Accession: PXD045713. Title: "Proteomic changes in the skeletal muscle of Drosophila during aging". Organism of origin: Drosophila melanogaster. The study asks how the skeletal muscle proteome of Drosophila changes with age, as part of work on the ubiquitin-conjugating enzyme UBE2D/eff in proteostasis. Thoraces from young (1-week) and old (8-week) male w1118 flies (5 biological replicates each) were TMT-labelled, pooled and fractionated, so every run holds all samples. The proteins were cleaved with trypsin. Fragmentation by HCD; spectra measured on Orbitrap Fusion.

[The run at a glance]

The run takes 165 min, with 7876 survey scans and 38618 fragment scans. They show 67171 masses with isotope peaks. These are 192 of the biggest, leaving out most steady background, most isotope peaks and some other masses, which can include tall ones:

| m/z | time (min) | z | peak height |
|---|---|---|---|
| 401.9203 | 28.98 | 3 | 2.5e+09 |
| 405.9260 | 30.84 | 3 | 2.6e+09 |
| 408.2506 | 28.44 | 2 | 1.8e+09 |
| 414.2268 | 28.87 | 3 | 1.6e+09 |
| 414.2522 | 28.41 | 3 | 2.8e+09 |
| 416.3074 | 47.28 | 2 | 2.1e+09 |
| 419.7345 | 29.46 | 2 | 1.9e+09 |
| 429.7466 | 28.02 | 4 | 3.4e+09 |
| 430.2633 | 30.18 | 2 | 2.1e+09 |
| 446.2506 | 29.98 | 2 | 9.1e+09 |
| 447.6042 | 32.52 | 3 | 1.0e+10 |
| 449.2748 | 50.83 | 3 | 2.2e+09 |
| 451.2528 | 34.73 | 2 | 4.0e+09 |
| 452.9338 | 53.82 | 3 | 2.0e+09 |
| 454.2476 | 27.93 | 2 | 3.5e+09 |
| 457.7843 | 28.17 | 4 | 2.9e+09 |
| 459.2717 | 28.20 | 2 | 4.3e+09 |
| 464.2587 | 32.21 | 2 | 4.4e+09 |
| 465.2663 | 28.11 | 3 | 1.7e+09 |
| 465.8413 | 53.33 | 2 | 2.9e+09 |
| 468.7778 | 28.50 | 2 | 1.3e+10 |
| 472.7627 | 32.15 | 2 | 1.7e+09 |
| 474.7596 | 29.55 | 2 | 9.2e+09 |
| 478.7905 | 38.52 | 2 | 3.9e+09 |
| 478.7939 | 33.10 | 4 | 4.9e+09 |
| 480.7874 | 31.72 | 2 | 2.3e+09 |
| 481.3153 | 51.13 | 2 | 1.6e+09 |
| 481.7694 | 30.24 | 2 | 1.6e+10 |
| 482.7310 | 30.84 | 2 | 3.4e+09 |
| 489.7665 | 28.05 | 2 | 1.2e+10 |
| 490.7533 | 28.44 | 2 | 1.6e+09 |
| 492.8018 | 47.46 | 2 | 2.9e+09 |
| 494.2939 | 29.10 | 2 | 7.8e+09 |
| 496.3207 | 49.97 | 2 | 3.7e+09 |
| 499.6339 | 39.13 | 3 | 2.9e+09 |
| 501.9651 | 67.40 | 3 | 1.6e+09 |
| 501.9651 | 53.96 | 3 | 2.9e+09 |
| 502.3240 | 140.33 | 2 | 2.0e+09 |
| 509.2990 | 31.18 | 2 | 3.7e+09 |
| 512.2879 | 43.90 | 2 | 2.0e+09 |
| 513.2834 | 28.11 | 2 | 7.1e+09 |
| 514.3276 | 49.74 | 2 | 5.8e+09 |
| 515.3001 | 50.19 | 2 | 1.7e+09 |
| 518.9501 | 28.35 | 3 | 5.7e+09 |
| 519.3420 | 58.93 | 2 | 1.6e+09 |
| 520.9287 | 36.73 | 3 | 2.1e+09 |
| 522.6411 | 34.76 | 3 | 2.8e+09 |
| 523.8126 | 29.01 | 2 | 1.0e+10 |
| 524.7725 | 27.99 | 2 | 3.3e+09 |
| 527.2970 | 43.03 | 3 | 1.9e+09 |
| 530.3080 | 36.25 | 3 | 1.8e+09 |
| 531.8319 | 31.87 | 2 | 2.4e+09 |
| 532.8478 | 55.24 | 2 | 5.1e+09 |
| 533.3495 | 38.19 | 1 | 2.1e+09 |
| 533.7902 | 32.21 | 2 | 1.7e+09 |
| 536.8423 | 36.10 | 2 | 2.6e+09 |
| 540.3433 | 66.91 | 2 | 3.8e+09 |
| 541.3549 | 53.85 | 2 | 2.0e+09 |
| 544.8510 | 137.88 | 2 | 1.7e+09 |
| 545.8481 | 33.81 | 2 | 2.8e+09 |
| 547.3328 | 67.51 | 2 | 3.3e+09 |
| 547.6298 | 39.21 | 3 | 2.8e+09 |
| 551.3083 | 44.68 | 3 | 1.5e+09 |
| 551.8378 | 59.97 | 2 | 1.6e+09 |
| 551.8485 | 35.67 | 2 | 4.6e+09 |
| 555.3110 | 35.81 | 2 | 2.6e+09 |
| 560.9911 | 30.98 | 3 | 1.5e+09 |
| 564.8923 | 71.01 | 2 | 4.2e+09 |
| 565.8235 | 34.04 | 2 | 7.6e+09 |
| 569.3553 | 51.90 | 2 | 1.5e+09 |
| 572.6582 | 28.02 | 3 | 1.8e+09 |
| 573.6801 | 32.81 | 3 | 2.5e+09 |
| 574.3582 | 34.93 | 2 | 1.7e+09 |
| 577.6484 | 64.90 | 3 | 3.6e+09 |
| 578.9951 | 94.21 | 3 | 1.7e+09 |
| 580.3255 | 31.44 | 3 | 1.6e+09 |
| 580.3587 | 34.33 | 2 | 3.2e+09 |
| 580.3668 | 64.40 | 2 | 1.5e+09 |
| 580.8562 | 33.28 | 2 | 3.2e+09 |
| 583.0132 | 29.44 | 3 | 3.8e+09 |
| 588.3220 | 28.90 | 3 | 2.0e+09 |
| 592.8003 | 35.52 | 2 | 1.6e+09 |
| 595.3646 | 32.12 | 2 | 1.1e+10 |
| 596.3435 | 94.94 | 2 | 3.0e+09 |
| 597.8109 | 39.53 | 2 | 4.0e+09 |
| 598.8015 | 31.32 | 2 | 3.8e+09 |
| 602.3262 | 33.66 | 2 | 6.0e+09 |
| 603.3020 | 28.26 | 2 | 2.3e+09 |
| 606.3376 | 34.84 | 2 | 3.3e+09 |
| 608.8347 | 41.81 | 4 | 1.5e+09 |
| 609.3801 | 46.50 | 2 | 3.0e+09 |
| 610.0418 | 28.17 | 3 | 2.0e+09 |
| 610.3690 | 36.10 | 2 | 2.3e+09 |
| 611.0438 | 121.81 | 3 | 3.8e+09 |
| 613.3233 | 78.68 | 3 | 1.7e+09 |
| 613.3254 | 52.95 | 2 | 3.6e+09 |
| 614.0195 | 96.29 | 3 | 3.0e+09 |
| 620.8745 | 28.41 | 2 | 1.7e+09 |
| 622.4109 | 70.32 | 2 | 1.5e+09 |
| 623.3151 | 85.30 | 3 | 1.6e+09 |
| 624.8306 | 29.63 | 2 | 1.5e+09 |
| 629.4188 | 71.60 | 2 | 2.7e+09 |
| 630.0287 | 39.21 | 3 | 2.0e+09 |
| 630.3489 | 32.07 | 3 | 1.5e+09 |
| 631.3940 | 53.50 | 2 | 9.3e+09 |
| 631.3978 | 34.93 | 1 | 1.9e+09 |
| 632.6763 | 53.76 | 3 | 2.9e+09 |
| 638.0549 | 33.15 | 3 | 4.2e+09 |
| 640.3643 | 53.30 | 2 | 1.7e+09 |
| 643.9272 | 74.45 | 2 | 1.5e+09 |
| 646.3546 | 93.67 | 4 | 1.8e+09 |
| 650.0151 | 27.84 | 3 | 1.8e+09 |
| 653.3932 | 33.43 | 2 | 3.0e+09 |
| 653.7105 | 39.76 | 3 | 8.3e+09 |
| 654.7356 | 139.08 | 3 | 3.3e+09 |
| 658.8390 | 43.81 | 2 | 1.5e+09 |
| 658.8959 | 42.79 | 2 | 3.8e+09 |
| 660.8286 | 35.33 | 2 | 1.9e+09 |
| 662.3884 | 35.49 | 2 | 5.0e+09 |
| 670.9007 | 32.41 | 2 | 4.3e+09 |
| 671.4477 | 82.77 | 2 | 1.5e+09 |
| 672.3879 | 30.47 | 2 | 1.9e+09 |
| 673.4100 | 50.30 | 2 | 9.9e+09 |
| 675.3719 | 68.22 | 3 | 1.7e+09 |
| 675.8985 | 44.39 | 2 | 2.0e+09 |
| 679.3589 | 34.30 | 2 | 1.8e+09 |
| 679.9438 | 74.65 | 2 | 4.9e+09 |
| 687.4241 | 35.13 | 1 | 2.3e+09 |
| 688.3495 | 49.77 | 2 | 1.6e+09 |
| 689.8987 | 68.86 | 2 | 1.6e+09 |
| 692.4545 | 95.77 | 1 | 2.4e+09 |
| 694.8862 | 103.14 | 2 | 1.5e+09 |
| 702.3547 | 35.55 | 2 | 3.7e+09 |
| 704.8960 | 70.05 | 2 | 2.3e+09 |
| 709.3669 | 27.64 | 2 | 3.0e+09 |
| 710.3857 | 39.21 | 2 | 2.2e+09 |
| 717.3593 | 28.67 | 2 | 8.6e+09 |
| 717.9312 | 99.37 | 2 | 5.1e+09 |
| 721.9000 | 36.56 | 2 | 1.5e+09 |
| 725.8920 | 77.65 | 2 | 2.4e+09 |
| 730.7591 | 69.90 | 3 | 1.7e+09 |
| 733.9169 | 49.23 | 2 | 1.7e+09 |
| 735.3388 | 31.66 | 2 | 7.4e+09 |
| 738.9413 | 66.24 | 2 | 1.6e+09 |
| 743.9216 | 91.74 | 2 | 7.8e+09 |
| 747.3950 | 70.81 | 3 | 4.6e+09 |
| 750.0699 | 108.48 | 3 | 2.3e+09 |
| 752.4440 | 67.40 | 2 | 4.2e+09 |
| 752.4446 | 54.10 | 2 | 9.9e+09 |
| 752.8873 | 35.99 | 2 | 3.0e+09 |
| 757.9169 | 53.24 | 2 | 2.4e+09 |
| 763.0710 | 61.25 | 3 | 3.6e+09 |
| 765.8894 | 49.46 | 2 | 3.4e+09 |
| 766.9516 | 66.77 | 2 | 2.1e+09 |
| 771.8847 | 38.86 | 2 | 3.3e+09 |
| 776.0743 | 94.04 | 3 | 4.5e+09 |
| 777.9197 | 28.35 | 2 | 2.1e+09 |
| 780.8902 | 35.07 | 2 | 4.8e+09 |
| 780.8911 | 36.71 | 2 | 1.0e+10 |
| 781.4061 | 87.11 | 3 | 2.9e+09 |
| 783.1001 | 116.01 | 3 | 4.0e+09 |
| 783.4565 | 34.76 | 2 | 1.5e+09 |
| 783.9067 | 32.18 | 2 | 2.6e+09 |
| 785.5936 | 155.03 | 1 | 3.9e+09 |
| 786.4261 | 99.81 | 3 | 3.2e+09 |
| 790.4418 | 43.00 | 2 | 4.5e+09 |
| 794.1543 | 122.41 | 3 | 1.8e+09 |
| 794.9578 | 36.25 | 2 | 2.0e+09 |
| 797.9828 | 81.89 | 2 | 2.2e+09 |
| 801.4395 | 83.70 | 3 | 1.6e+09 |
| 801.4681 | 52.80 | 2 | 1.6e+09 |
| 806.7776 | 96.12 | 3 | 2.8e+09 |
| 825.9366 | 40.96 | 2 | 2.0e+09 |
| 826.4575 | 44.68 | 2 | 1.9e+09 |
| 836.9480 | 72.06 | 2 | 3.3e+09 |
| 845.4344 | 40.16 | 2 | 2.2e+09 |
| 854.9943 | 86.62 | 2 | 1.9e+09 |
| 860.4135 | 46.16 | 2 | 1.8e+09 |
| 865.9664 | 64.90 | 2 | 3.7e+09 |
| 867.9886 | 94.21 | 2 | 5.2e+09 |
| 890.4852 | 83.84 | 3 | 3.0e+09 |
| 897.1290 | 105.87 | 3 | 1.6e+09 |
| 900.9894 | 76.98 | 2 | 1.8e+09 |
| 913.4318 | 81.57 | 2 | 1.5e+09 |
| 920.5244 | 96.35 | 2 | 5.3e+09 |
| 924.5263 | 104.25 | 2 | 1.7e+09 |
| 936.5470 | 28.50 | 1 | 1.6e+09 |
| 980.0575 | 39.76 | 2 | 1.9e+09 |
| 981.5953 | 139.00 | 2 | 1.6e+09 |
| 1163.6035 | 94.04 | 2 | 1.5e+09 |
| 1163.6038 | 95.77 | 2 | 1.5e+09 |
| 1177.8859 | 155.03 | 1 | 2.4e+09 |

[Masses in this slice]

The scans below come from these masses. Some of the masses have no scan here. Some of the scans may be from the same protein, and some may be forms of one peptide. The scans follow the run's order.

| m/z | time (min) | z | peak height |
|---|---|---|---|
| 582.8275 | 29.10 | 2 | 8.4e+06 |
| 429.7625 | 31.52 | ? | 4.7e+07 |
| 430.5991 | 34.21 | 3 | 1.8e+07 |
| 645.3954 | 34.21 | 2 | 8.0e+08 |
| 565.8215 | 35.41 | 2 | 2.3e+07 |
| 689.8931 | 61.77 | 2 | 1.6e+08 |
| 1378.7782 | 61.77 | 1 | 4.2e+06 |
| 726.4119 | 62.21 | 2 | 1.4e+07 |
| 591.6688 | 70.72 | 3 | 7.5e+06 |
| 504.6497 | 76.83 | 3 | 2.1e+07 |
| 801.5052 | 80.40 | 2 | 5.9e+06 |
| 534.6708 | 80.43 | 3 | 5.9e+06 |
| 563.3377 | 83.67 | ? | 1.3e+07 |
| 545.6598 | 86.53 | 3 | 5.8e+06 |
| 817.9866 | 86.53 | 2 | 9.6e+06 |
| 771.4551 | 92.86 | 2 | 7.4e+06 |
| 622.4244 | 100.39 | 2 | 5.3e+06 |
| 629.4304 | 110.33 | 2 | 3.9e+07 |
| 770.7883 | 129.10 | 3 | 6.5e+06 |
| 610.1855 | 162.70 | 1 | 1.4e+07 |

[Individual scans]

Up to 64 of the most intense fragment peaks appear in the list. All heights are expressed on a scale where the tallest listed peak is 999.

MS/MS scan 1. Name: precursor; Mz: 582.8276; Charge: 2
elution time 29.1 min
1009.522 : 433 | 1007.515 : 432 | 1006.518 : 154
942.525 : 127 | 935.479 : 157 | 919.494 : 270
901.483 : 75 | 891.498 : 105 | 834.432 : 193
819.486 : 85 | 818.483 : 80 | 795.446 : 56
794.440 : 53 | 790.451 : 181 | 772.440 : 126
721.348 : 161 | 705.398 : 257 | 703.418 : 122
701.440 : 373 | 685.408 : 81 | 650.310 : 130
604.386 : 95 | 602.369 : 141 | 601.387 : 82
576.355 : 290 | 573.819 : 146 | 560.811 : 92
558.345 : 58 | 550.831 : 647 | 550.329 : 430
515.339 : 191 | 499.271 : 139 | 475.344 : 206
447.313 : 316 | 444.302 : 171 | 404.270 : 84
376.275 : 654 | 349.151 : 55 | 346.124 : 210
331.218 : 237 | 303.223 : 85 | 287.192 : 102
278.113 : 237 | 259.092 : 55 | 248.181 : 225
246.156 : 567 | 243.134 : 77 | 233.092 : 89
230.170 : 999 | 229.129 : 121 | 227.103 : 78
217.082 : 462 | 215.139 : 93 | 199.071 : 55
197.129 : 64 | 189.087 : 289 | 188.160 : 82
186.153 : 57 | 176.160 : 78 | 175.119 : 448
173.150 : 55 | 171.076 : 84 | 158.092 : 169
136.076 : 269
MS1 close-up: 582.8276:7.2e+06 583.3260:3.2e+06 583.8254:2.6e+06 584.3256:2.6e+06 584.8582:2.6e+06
Putative peptide: (tmt)-TLASTSEAR
Estimated probability: 0.99
Other contenders: n/a
Source protein: GTPase-GDP dissociation stimulator vimar (vimar, A1Z6S7)
Matched peaks: 158.09 y1-NH3; 175.12 y1; 229.13 y2-NH3; 230.17 whole tag; 246.16 y2; 303.22 a1; 331.22 b1; 444.30 b2; 515.34 b3; 573.82 parent-H2O^2; 602.37 b4; 650.31 y6; 685.41 b5-H2O; 703.42 b5; 721.35 y7; 772.44 b6-H2O; 790.45 b6; 834.43 y8; 891.50 a7; 901.48 b7-H2O; 919.49 b7

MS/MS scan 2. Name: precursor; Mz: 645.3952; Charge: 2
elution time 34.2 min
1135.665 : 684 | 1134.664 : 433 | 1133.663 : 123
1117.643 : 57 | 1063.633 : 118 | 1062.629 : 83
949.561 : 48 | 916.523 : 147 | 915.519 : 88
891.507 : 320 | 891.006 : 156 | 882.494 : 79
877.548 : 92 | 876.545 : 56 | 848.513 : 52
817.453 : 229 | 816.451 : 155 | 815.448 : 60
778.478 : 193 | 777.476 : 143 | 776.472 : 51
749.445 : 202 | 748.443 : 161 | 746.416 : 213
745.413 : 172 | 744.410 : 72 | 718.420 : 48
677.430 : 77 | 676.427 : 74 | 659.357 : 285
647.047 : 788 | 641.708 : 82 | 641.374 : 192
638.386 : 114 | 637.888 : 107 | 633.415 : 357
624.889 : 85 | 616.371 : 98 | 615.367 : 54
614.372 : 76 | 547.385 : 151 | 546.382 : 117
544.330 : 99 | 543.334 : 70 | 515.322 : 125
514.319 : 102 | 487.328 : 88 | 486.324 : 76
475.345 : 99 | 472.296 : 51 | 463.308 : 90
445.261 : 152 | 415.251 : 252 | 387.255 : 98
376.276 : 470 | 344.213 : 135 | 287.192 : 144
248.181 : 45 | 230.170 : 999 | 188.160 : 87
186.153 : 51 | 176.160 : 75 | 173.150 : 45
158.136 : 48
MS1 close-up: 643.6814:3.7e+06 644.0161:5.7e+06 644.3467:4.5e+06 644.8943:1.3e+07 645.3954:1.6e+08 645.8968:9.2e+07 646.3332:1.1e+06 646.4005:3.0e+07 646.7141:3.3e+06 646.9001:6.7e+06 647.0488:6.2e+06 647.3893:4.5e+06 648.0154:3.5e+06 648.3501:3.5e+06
Putative peptide: (tmt)-GQVTEAVK(tmt)
Estimated probability: 0.99
Other contenders: n/a
Source protein: Aldo-keto reductase 1B (Ar1, M9PF61)
Matched peaks: 230.17 whole tag; 287.19 b1; 376.28 y1; 387.26 a2; 415.25 b2; 475.35 y2; 486.32 a3; 514.32 b3; 546.38 y3; 615.37 b4; 744.41 b5; 776.47 y5; 815.45 b6

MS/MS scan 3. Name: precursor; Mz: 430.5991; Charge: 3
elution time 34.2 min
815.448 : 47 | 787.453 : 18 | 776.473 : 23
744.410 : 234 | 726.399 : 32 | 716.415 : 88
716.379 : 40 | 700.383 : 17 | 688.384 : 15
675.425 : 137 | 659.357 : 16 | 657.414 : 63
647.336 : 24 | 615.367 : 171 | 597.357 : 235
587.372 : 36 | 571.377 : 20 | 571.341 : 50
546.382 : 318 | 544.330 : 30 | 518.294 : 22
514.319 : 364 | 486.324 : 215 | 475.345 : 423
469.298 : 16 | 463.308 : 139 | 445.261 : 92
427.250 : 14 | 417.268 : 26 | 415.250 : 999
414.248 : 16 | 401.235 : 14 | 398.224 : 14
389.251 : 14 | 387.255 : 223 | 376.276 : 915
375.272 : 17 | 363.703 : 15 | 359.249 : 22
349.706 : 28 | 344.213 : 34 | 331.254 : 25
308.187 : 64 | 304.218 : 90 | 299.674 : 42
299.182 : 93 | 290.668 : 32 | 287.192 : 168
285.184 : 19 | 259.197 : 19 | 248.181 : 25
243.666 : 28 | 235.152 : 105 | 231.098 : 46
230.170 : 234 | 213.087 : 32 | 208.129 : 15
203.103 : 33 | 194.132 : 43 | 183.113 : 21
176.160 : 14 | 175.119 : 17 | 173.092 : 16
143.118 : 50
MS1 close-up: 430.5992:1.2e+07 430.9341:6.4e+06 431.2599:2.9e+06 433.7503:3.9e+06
The same neutral mass as scan 2, at another charge and at about the same time. The peaks in common include scan 2's b3, b4, b5, b6, y1, y2, y3 and y5.
Putative peptide: (tmt)-GQVTEAVK(tmt)
Estimated probability: 0.99
Other contenders: n/a
Source protein: Aldo-keto reductase 1B (Ar1, M9PF61)
Matched peaks: 203.10 TE-CO internal; 213.09 TE-H2O internal; 230.17 whole tag; 231.10 TE internal; 259.20 a1; 287.19 b1; 359.25 y1-NH3; 376.28 y1; 387.26 a2; 398.22 b2-NH3; 415.25 b2; 475.35 y2; 486.32 a3; 514.32 b3; 546.38 y3; 587.37 a4; 597.36 b4-H2O; 615.37 b4; 657.41 y4-H2O; 675.43 y4; 716.42 a5; 726.40 b5-H2O; 744.41 b5; 776.47 y5; 787.45 a6; 815.45 b6

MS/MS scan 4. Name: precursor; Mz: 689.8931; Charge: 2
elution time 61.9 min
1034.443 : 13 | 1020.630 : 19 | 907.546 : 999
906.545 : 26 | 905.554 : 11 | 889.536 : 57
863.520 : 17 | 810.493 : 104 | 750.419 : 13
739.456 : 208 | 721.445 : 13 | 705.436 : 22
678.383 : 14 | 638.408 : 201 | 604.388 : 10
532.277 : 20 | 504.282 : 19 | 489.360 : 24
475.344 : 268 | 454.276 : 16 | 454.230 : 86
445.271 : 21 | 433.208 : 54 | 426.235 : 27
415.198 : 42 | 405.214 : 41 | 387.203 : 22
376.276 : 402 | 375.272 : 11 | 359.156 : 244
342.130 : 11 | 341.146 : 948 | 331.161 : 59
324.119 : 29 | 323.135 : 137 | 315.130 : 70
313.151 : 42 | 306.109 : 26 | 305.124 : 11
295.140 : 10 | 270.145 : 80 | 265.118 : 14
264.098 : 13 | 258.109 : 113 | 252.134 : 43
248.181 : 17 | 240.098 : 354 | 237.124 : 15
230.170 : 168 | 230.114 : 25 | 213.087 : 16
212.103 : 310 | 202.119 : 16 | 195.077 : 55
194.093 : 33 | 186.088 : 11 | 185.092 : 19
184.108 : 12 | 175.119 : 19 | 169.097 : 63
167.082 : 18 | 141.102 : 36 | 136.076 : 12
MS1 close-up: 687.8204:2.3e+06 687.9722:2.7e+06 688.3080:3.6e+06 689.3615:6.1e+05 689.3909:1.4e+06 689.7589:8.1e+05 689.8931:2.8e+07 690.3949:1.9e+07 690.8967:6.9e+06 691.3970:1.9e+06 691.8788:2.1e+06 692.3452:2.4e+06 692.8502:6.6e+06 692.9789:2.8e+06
Putative peptide: (ac)-SQTLPATYVK(tmt)
Estimated probability: 0.99
Other contenders: n/a
Source protein: IP11040p (Dmel\CG18547, Q9VGF3)
Matched peaks: 136.08 immonium Y; 141.10 PA-CO internal; 169.10 PA internal; 230.11 a2; 230.17 whole tag; 237.12 TY-CO internal; 240.10 b2-H2O; 252.13 PAT-H2O internal; 258.11 b2; 265.12 TY internal; 270.15 PAT internal; 331.16 a3; 341.15 b3-H2O; 342.13 b3-NH3; 359.16 b3; 376.28 y1; 433.21 PATY internal; 445.27 y6-H2O^2; 454.23 b4-H2O; 454.28 y6^2; 475.34 y2; 532.28 PATYV internal; 638.41 y3; 721.45 y4-H2O; 739.46 y4; 810.49 y5; 889.54 y6-H2O; 907.55 y6; 1020.63 y7

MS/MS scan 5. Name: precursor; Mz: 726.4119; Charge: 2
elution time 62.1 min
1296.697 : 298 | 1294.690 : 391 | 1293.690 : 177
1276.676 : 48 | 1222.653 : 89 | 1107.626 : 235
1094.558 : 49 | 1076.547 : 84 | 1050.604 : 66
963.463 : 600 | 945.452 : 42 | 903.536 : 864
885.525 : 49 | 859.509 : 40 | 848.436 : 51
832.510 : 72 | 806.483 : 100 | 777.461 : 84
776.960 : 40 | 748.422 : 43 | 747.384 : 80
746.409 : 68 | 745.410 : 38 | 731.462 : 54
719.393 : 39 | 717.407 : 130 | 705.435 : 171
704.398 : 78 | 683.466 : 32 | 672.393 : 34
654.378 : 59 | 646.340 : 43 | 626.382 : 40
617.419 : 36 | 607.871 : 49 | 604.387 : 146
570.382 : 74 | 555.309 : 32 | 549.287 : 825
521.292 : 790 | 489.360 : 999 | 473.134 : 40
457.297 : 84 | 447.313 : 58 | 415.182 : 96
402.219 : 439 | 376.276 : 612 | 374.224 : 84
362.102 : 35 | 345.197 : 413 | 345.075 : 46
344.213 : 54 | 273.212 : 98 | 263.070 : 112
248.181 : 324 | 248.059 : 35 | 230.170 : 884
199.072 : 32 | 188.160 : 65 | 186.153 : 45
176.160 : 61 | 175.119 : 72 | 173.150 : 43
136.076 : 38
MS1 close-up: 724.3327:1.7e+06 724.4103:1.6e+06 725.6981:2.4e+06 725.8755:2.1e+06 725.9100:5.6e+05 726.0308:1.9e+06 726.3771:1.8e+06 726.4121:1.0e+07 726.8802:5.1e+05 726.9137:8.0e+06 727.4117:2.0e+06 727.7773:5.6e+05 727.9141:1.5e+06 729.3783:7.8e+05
Putative peptide: (tmt)-DGFPTTDLK(tmt)
Estimated probability: 0.99
Other contenders: n/a
Source protein: SD02261p (Trpml, Q9VW35)
Matched peaks: 230.17 whole tag; 344.21 y4-H2O^2; 345.20 b1; 374.22 a2; 376.28 y1; 402.22 b2; 415.18 PTTD internal; 489.36 y2; 521.29 a3; 549.29 b3; 604.39 y3; 646.34 b4; 705.44 y4; 717.41 parent-H2O^2; 719.39 a5; 747.38 b5; 806.48 y5; 848.44 b6; 885.53 y6-H2O; 903.54 y6; 945.45 b7-H2O; 963.46 b7; 1050.60 y7; 1076.55 b8; 1107.63 y8

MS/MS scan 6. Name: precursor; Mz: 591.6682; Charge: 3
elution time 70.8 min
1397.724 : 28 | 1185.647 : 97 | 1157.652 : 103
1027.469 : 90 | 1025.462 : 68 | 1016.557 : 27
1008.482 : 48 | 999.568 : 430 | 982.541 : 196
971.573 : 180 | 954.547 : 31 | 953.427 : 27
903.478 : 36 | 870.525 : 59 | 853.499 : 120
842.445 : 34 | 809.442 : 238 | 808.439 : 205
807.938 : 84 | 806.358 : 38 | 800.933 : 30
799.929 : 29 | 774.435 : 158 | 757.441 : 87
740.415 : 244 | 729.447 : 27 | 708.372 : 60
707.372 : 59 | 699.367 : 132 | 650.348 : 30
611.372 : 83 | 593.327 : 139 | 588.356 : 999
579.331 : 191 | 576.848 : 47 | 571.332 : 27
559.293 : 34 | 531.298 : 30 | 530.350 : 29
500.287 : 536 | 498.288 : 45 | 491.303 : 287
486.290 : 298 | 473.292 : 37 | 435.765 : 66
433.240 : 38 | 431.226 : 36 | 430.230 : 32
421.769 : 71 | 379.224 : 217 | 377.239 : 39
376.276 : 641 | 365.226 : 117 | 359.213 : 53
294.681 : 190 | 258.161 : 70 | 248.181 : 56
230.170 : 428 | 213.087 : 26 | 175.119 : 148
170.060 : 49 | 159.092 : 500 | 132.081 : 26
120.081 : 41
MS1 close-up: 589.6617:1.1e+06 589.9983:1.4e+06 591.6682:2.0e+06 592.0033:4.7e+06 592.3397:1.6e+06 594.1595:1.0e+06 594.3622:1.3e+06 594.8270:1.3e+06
Putative peptide: (tmt)-ERLELEWPDK(tmt)
Estimated probability: 0.99
Other contenders: n/a
Source protein: Suppressor of fused homolog (Su(fu), Q9VG38)
Matched peaks: 159.09 immonium W; 213.09 PD internal; 230.17 whole tag; 258.16 b2^2; 294.68 y3^2; 359.21 b1; 376.28 y1; 379.22 b4^2; 435.77 b5^2; 473.29 y2-H2O; 491.30 y2; 498.29 b2-NH3; 500.29 b6^2; 571.33 y3-NH3; 588.36 y3; 593.33 b7^2; 611.37 b3-NH3; 699.37 b9^2; 729.45 a4; 740.42 b4-NH3; 757.44 b4; 774.44 y4; 853.50 b5-NH3; 870.53 b5; 903.48 y5; 971.57 a6; 982.54 b6-NH3; 999.57 b6; 1016.56 y6; 1157.65 a7; 1185.65 b7; 1397.72 b9

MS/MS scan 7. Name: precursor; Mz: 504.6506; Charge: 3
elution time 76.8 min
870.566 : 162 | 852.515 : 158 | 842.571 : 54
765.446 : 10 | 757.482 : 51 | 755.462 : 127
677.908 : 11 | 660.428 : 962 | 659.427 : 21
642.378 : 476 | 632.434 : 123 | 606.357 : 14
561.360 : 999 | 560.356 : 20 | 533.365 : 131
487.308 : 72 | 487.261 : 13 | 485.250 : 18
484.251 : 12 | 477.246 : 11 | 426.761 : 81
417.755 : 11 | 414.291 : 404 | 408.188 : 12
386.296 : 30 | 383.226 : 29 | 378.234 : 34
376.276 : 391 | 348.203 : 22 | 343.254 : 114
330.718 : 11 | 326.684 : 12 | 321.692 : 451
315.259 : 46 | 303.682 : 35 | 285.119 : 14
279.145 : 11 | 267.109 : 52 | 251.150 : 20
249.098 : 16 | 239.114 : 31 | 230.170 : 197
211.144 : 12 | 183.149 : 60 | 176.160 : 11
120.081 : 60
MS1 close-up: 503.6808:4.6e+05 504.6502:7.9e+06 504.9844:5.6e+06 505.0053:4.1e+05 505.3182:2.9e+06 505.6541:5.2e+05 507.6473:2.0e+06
Putative peptide: (tmt)-LAFVPLHEK(tmt)
Estimated probability: 0.99
Other contenders: n/a
Source protein: FI17948p1 (Dmel\CG14411, Q9VY15)
Matched peaks: 120.08 immonium F; 183.15 PL-CO internal; 211.14 PL internal; 230.17 whole tag; 239.11 HE-CO internal; 249.10 HE-H2O internal; 251.15 LH internal; 267.11 HE internal; 315.26 a1; 321.69 y3^2; 343.25 b1; 348.20 PLH internal; 376.28 y1; 378.23 y4^2; 386.30 a2; 414.29 b2; 417.76 y5-H2O^2; 426.76 y5^2; 477.25 PLHE internal; 487.31 y2-H2O; 533.37 a3; 561.36 b3; 632.43 a4; 642.38 y3; 660.43 b4; 755.46 y4; 757.48 b5; 842.57 a6; 852.52 y5; 870.57 b6

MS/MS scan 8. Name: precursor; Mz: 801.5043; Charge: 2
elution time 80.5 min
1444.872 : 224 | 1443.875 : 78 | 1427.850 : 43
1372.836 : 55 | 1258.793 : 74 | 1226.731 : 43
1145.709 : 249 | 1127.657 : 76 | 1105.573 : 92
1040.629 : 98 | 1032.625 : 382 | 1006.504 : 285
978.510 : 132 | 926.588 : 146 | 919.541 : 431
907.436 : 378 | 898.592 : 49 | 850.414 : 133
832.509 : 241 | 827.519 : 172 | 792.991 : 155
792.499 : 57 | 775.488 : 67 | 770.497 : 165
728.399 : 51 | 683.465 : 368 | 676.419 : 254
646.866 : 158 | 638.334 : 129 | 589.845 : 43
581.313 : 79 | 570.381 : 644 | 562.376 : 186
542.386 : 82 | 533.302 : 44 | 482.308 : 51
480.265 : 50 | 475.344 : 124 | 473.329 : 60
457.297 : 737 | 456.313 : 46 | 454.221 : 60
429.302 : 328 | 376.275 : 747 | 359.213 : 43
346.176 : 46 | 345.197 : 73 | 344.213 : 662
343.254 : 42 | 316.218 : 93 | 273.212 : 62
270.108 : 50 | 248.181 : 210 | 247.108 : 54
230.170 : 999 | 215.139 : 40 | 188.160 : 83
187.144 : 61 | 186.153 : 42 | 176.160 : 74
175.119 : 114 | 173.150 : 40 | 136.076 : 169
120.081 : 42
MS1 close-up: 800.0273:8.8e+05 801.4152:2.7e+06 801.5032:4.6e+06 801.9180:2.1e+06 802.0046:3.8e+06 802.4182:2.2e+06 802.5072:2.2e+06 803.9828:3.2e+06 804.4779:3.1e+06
Putative peptide: (tmt)-NIILSGVNSVK(tmt)
Estimated probability: 0.99
Other contenders: n/a
Source protein: SUMO-activating enzyme subunit 1 (CG12276, A0ANV7)
Matched peaks: 230.17 whole tag; 316.22 a1; 344.21 b1; 376.28 y1; 429.30 a2; 457.30 b2; 475.34 y2; 542.39 a3; 562.38 y3; 570.38 b3; 676.42 y4; 683.47 b4; 770.50 b5; 775.49 y5; 792.50 parent-H2O^2; 792.99 parent-NH3^2; 827.52 b6; 832.51 y6; 898.59 a7; 919.54 y7; 926.59 b7; 1032.63 y8; 1040.63 b8; 1127.66 b9; 1145.71 y9; 1226.73 b10; 1258.79 y10

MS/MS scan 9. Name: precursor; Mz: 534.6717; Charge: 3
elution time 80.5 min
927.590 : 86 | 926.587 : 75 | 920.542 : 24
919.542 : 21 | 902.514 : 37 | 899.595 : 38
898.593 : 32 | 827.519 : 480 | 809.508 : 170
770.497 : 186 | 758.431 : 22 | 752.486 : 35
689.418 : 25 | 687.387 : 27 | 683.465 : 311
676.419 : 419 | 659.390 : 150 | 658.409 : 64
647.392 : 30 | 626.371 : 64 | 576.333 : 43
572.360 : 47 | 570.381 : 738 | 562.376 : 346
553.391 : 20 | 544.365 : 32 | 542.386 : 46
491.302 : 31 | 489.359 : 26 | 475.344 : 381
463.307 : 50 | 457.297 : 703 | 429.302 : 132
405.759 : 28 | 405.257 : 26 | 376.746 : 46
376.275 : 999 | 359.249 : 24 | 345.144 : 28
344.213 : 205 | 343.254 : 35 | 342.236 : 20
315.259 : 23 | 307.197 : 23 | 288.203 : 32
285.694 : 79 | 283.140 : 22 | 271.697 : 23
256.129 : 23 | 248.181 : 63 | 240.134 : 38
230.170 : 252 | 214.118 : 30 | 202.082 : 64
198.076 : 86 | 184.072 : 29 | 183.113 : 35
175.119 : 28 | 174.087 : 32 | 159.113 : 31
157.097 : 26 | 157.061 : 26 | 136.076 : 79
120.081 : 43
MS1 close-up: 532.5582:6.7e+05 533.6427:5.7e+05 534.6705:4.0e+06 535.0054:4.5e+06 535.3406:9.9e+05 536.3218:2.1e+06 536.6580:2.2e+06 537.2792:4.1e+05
Same neutral mass as scan 8, in a different charge state and at about the same time. Recurring here: that scan's b5, b6, b7, y1, y2, y3, y4 and y7.
Putative peptide: (tmt)-NIILSGVNSVK(tmt)
Estimated probability: 0.99
Other contenders: n/a
Source protein: SUMO-activating enzyme subunit 1 (CG12276, A0ANV7)
Matched peaks: 157.10 GV internal; 174.09 NS-CO internal; 184.07 NS-H2O internal; 202.08 NS internal; 214.12 VN internal; 230.17 whole tag; 344.21 b1; 359.25 y1-NH3; 376.28 y1; 429.30 a2; 457.30 b2; 475.34 y2; 542.39 a3; 544.37 y3-H2O; 562.38 y3; 570.38 b3; 658.41 y4-H2O; 659.39 y4-NH3; 676.42 y4; 683.47 b4; 752.49 b5-H2O; 770.50 b5; 809.51 b6-H2O; 827.52 b6; 898.59 a7; 902.51 y7-NH3; 919.54 y7; 920.54 y7+i; 926.59 b7; 927.59 b7+i

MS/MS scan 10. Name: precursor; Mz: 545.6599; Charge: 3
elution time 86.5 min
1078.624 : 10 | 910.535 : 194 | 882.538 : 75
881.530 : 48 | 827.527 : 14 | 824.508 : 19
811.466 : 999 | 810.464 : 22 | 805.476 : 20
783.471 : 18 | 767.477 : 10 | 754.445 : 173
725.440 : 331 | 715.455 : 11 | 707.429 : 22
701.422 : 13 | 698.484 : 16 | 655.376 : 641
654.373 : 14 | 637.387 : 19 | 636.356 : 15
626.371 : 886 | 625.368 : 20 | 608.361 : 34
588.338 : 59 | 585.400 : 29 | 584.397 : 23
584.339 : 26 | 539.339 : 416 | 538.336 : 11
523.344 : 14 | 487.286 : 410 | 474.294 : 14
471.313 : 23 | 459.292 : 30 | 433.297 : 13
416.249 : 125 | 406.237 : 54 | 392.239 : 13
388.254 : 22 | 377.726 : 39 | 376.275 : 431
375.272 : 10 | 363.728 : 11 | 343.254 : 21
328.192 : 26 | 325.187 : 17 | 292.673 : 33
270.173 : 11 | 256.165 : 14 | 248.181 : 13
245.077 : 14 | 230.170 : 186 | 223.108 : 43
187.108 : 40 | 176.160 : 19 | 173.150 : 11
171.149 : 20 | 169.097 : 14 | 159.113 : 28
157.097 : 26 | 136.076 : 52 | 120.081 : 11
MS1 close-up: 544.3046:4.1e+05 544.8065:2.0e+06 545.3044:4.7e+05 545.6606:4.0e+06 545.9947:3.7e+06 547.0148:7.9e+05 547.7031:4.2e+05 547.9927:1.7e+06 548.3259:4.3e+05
Putative peptide: (tmt)-WAPAVGVVSYK(tmt)
Estimated probability: 0.99
Other contenders: n/a
Source protein: ATP-dependent helicase brm (brm, P25439)
Matched peaks: 136.08 immonium Y; 157.10 VG internal; 159.11 VS-CO internal; 169.10 AP internal; 187.11 VS internal; 230.17 whole tag; 256.17 VGV internal; 270.17 y2^2; 325.19 PAVG internal; 376.28 y1; 388.25 a1; 416.25 b1; 459.29 a2; 487.29 b2; 539.34 y2; 584.34 b3; 608.36 y3-H2O; 626.37 y3; 655.38 b4; 707.43 y4-H2O; 725.44 y4; 754.45 b5; 783.47 a6; 811.47 b6; 824.51 y5; 881.53 y6; 882.54 a7; 910.54 b7; 1078.62 b9-H2O

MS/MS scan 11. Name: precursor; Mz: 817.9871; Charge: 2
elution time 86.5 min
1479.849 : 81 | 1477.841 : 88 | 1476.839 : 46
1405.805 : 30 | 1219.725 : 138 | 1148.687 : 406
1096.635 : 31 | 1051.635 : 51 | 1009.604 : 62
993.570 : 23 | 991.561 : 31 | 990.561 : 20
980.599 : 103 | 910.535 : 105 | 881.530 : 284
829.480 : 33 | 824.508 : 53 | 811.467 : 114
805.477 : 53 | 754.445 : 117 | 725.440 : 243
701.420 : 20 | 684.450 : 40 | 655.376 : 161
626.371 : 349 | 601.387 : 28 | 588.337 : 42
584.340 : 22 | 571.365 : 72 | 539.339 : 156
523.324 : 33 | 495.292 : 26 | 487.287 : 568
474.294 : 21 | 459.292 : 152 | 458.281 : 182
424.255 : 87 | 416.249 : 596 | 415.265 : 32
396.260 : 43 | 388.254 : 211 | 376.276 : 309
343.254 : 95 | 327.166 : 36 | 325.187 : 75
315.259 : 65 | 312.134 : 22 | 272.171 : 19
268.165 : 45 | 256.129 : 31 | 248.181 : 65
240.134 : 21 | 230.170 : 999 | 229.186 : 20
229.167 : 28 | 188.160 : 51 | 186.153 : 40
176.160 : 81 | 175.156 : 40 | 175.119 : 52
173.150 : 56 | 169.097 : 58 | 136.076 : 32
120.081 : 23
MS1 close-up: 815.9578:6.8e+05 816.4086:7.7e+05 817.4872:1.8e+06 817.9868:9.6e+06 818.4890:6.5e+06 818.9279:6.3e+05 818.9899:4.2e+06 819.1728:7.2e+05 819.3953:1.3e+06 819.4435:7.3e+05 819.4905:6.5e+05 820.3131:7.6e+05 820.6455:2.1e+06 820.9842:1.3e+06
Same neutral mass as scan 10, at another charge and at about the same time. Shared peaks include scan 10's b6, b7, y1, y2, y3, y4, y5 and y6.
Putative peptide: (tmt)-WAPAVGVVSYK(tmt)
Estimated probability: 0.99
Other contenders: n/a
Source protein: ATP-dependent helicase brm (brm, P25439)
Matched peaks: 136.08 immonium Y; 169.10 AP internal; 230.17 whole tag; 240.13 APA internal; 268.17 PAV internal; 325.19 PAVG internal; 376.28 y1; 388.25 a1; 416.25 b1; 424.26 PAVGV internal; 459.29 a2; 487.29 b2; 523.32 PAVGVV internal; 539.34 y2; 584.34 b3; 626.37 y3; 655.38 b4; 725.44 y4; 754.45 b5; 811.47 b6; 824.51 y5; 881.53 y6; 910.54 b7; 980.60 y7; 1009.60 b8; 1051.64 y8; 1096.64 b9; 1148.69 y9; 1219.73 y10

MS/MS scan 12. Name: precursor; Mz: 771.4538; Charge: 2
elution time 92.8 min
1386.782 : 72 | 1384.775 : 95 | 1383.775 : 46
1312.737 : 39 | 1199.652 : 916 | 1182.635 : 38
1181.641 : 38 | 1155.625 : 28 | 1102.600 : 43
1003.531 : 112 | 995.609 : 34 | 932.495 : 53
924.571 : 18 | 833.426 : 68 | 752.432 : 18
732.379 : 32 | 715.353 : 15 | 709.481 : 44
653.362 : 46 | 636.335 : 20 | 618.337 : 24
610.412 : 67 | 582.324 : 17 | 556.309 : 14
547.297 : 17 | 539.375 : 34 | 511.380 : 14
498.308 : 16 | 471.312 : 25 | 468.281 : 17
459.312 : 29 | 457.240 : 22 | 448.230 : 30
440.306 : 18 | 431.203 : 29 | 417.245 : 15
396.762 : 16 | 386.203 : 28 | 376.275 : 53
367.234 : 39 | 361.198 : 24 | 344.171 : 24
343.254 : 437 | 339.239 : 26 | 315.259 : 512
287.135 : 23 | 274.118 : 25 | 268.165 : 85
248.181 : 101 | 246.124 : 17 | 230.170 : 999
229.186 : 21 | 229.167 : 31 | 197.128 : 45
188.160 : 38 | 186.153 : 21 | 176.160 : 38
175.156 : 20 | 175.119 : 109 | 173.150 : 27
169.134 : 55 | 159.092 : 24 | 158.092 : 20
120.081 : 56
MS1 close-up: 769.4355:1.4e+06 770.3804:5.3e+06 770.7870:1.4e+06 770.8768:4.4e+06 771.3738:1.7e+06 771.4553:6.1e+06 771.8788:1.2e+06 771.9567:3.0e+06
Putative peptide: (tmt)-IPVAVTNAVSWR
Estimated probability: 0.99
Other contenders: n/a
Source protein: Adaptor protein complex 1, mu subunit (AP-1mu, O62531)
Matched peaks: 158.09 y1-NH3; 159.09 immonium W; 169.13 PV-CO internal; 175.12 y1; 197.13 PV internal; 230.17 whole tag; 246.12 SW-CO internal; 268.17 PVA internal; 274.12 SW internal; 287.14 TNA internal; 315.26 a1; 343.25 b1; 344.17 y2-NH3; 361.20 y2; 367.23 PVAV internal; 386.20 AVTN internal; 431.20 y3-NH3; 440.31 b2; 448.23 y3; 468.28 PVAVT internal; 511.38 a3; 539.38 b3; 547.30 y4; 582.32 PVAVTN internal; 610.41 b4; 618.34 y5; 709.48 b5; 715.35 y6-NH3; 732.38 y6; 833.43 y7; 924.57 b7; 932.50 y8; 995.61 b8; 1003.53 y9; 1102.60 y10; 1181.64 y11-H2O; 1182.64 y11-NH3; 1199.65 y11

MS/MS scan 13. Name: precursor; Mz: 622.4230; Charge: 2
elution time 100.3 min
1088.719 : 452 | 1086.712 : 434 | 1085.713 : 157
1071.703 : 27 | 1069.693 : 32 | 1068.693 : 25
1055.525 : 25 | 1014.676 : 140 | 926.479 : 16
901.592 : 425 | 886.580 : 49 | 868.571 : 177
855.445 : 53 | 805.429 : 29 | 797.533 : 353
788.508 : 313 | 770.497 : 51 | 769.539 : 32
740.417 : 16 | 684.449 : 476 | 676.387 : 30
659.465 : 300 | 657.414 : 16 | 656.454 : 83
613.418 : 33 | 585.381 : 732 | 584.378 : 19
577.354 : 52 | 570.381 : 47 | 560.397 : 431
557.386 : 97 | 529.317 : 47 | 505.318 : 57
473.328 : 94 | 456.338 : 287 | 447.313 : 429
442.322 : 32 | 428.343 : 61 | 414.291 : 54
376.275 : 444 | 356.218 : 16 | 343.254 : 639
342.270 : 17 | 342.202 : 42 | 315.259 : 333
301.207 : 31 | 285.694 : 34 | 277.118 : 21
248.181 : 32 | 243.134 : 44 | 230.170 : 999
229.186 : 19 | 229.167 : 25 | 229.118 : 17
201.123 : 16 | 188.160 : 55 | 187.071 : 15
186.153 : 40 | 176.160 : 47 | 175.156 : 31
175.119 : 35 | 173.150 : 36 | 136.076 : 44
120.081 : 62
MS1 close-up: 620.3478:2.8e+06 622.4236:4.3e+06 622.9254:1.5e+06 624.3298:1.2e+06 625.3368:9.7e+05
Putative peptide: (tmt)-LLEVLAK(tmt)
Estimated probability: 0.99
Other contenders: n/a
Source protein: GTPase-GDP dissociation stimulator vimar (vimar, A1Z6S7)
Matched peaks: 201.12 EV-CO internal; 229.12 EV internal; 230.17 whole tag; 243.13 LE internal; 315.26 a1; 342.20 LEV internal; 343.25 b1; 376.28 y1; 428.34 a2; 447.31 y2; 456.34 b2; 557.39 a3; 560.40 y3; 585.38 b3; 613.42 parent-H2O^2; 656.45 a4; 659.47 y4; 684.45 b4; 769.54 a5; 770.50 y5-H2O; 788.51 y5; 797.53 b5; 868.57 b6; 901.59 y6

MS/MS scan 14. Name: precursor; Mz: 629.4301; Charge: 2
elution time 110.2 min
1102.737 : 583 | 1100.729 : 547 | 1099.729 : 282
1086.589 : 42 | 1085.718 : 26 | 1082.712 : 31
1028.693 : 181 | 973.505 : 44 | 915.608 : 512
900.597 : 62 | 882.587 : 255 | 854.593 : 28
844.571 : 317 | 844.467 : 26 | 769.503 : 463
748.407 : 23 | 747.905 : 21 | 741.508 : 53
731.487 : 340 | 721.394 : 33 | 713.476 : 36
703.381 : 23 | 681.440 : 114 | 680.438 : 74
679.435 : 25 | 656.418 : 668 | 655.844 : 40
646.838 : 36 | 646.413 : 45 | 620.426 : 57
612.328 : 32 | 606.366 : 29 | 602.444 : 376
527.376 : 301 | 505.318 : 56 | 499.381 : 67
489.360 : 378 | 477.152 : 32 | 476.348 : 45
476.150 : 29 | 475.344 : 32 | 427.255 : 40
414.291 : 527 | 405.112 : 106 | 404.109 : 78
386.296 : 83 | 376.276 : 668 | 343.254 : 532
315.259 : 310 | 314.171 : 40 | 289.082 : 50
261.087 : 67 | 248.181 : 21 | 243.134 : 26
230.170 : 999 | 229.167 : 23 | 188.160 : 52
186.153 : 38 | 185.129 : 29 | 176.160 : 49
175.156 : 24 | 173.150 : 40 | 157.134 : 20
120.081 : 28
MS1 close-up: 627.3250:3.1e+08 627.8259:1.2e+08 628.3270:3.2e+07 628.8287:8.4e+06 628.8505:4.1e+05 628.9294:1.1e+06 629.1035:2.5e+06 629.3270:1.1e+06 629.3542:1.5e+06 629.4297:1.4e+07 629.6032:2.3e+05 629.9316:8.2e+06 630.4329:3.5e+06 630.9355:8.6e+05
Putative peptide: (tmt)-LALELLK(tmt)
Estimated probability: 0.50
Other contenders: (tmt)-LALEILK(tmt), 0.35; (tmt)-IALELIK(tmt), 0.10
The I/L forms fit the peaks equally well.
Source protein: GTPase-GDP dissociation stimulator vimar (vimar, A1Z6S7) (or a close relative)
Matched peaks under the best match: 157.13 AL-CO internal; 185.13 AL internal; 230.17 whole tag; 243.13 LE internal; 314.17 ALE internal; 315.26 a1; 343.25 b1; 376.28 y1; 386.30 a2; 414.29 b2; 427.26 ALEL internal; 489.36 y2; 499.38 a3; 527.38 b3; 602.44 y3; 620.43 parent-H2O^2; 656.42 b4; 713.48 y4-H2O; 731.49 y4; 741.51 a5; 769.50 b5; 844.57 y5; 854.59 a6; 882.59 b6; 915.61 y6

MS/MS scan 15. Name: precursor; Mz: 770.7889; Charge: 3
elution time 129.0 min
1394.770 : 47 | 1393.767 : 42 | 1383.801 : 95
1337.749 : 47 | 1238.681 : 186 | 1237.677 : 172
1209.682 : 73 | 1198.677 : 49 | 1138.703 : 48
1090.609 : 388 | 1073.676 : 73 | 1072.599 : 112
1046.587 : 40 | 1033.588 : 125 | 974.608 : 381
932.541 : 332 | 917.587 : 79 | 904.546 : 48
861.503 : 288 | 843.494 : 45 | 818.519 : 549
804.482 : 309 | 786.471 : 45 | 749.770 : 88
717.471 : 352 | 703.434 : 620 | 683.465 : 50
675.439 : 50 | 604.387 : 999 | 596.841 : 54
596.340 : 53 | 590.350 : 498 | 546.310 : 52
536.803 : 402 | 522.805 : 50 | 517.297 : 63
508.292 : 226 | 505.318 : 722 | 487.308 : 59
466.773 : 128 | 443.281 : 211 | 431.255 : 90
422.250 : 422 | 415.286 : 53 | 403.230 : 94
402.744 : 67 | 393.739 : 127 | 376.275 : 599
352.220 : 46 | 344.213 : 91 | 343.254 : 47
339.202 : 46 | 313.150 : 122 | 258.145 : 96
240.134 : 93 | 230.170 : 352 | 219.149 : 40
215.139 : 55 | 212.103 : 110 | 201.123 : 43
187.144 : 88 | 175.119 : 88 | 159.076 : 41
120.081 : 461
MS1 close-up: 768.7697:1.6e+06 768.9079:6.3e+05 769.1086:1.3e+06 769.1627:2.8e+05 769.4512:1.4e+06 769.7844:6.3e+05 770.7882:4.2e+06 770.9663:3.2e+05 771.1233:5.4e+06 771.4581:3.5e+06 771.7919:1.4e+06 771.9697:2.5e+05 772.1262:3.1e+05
Putative peptide: (tmt)-NVFITGATGFVGVTIVEK(tmt)
Estimated probability: 0.99
Other contenders: n/a
Source protein: Putative fatty acyl-CoA reductase CG8306 (CG8306, Q960W6)
Matched peaks: 120.08 immonium F; 159.08 TG internal; 187.14 IT-CO internal; 201.12 VT internal; 215.14 IT internal; 230.17 whole tag; 240.13 GVT-H2O internal; 258.15 GVT internal; 344.21 b1; 376.28 y1; 415.29 a2; 443.28 b2; 487.31 y2-H2O; 505.32 y2; 590.35 b3; 604.39 y3; 675.44 a4; 703.43 b4; 717.47 y4; 786.47 b5-H2O; 804.48 b5; 818.52 y5; 843.49 b6-H2O; 861.50 b6; 904.55 a7; 917.59 y6; 932.54 b7; 974.61 y7; 1033.59 b8; 1072.60 b9-H2O; 1073.68 y8; 1090.61 b9; 1209.68 a10; 1237.68 b10; 1238.68 b10+i; 1393.77 b12; 1394.77 b12+i

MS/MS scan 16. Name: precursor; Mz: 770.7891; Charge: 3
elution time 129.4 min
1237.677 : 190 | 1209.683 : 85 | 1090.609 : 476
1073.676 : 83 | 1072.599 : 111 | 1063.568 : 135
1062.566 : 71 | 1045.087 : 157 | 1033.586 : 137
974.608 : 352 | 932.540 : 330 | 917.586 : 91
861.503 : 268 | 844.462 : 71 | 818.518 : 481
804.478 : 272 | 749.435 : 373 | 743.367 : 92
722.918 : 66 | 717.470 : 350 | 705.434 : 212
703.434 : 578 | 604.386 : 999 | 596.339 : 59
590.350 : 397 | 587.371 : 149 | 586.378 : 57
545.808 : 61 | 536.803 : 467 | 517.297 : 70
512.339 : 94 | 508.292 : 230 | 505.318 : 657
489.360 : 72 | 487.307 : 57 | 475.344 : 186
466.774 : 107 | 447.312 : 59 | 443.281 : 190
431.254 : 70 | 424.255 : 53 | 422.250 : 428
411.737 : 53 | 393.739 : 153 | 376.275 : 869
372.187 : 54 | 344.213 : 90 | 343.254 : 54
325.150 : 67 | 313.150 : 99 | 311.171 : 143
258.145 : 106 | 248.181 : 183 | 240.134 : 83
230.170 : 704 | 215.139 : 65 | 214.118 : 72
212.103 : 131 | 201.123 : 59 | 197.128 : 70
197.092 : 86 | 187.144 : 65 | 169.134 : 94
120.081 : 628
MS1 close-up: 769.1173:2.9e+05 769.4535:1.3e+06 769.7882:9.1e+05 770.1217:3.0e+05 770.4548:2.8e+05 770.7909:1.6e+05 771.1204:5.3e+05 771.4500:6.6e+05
Same precursor as scan 15 and at about the same time. Shared peaks include that scan's y1, y2, y3, y4, y5, y6, y7 and y8.
Putative peptide: (tmt)-NVFITGATGFVGVTIVEK(tmt)
Estimated probability: 0.99
Other contenders: n/a
Source protein: Putative fatty acyl-CoA reductase CG8306 (CG8306, Q960W6)
Matched peaks: 120.08 immonium F; 187.14 IT-CO internal; 197.13 IT-H2O internal; 201.12 VT internal; 215.14 IT internal; 230.17 whole tag; 240.13 GVT-H2O internal; 258.15 GVT internal; 344.21 b1; 376.28 y1; 443.28 b2; 487.31 y2-H2O; 505.32 y2; 586.38 y3-H2O; 590.35 b3; 604.39 y3; 703.43 b4; 717.47 y4; 804.48 b5; 818.52 y5; 861.50 b6; 917.59 y6; 932.54 b7; 974.61 y7; 1033.59 b8; 1072.60 b9-H2O; 1073.68 y8; 1090.61 b9; 1209.68 a10; 1237.68 b10

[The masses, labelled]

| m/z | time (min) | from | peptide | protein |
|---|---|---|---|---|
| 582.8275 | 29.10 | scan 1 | (tmt)-TLASTSEAR | vimar |
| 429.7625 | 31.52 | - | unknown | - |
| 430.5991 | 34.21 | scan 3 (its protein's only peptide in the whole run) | (tmt)-GQVTEAVK(tmt) | Ar1 (rests on one peptide) |
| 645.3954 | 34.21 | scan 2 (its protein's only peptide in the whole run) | (tmt)-GQVTEAVK(tmt) | Ar1 (rests on one peptide) |
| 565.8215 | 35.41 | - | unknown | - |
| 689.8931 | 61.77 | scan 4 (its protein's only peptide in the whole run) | (ac)-SQTLPATYVK(tmt) | IP11040p (Q9VGF3) (rests on one peptide) |
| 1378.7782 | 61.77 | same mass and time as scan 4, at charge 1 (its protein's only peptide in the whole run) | (ac)-SQTLPATYVK(tmt) | IP11040p (Q9VGF3) (rests on one peptide) |
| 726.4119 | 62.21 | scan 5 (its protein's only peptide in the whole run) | (tmt)-DGFPTTDLK(tmt) | Trpml (rests on one peptide) |
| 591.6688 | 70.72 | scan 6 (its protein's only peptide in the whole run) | (tmt)-ERLELEWPDK(tmt) | Su(fu) (rests on one peptide) |
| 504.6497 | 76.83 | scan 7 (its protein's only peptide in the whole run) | (tmt)-LAFVPLHEK(tmt) | FI17948p1 (Q9VY15) (rests on one peptide) |
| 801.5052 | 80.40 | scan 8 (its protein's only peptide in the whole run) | (tmt)-NIILSGVNSVK(tmt) | SUMO-activating enzyme subunit 1 (A0ANV7) (rests on one peptide) |
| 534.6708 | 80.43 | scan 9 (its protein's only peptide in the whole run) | (tmt)-NIILSGVNSVK(tmt) | SUMO-activating enzyme subunit 1 (A0ANV7) (rests on one peptide) |
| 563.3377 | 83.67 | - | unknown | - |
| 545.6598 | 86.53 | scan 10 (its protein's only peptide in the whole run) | (tmt)-WAPAVGVVSYK(tmt) | brm (rests on one peptide) |
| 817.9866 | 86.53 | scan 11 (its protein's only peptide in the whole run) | (tmt)-WAPAVGVVSYK(tmt) | brm (rests on one peptide) |
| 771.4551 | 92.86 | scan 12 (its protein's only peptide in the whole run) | (tmt)-IPVAVTNAVSWR | AP-1mu (rests on one peptide) |
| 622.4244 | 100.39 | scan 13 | (tmt)-LLEVLAK(tmt) | vimar |
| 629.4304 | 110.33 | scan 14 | (tmt)-LALELLK(tmt) (I or L uncertain) | vimar (or a close relative) |
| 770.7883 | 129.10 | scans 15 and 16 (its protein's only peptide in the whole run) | (tmt)-NVFITGATGFVGVTIVEK(tmt) | CG8306 (rests on one peptide) |
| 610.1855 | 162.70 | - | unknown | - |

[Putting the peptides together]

- Scans 1, 13 and 14: 3 peptides of GTPase-GDP dissociation stimulator vimar (vimar, A1Z6S7). These scans cover residues 281-289, 362-368 and 437-443 of its 635 residues. 1 of the peptides could also come from a close relative.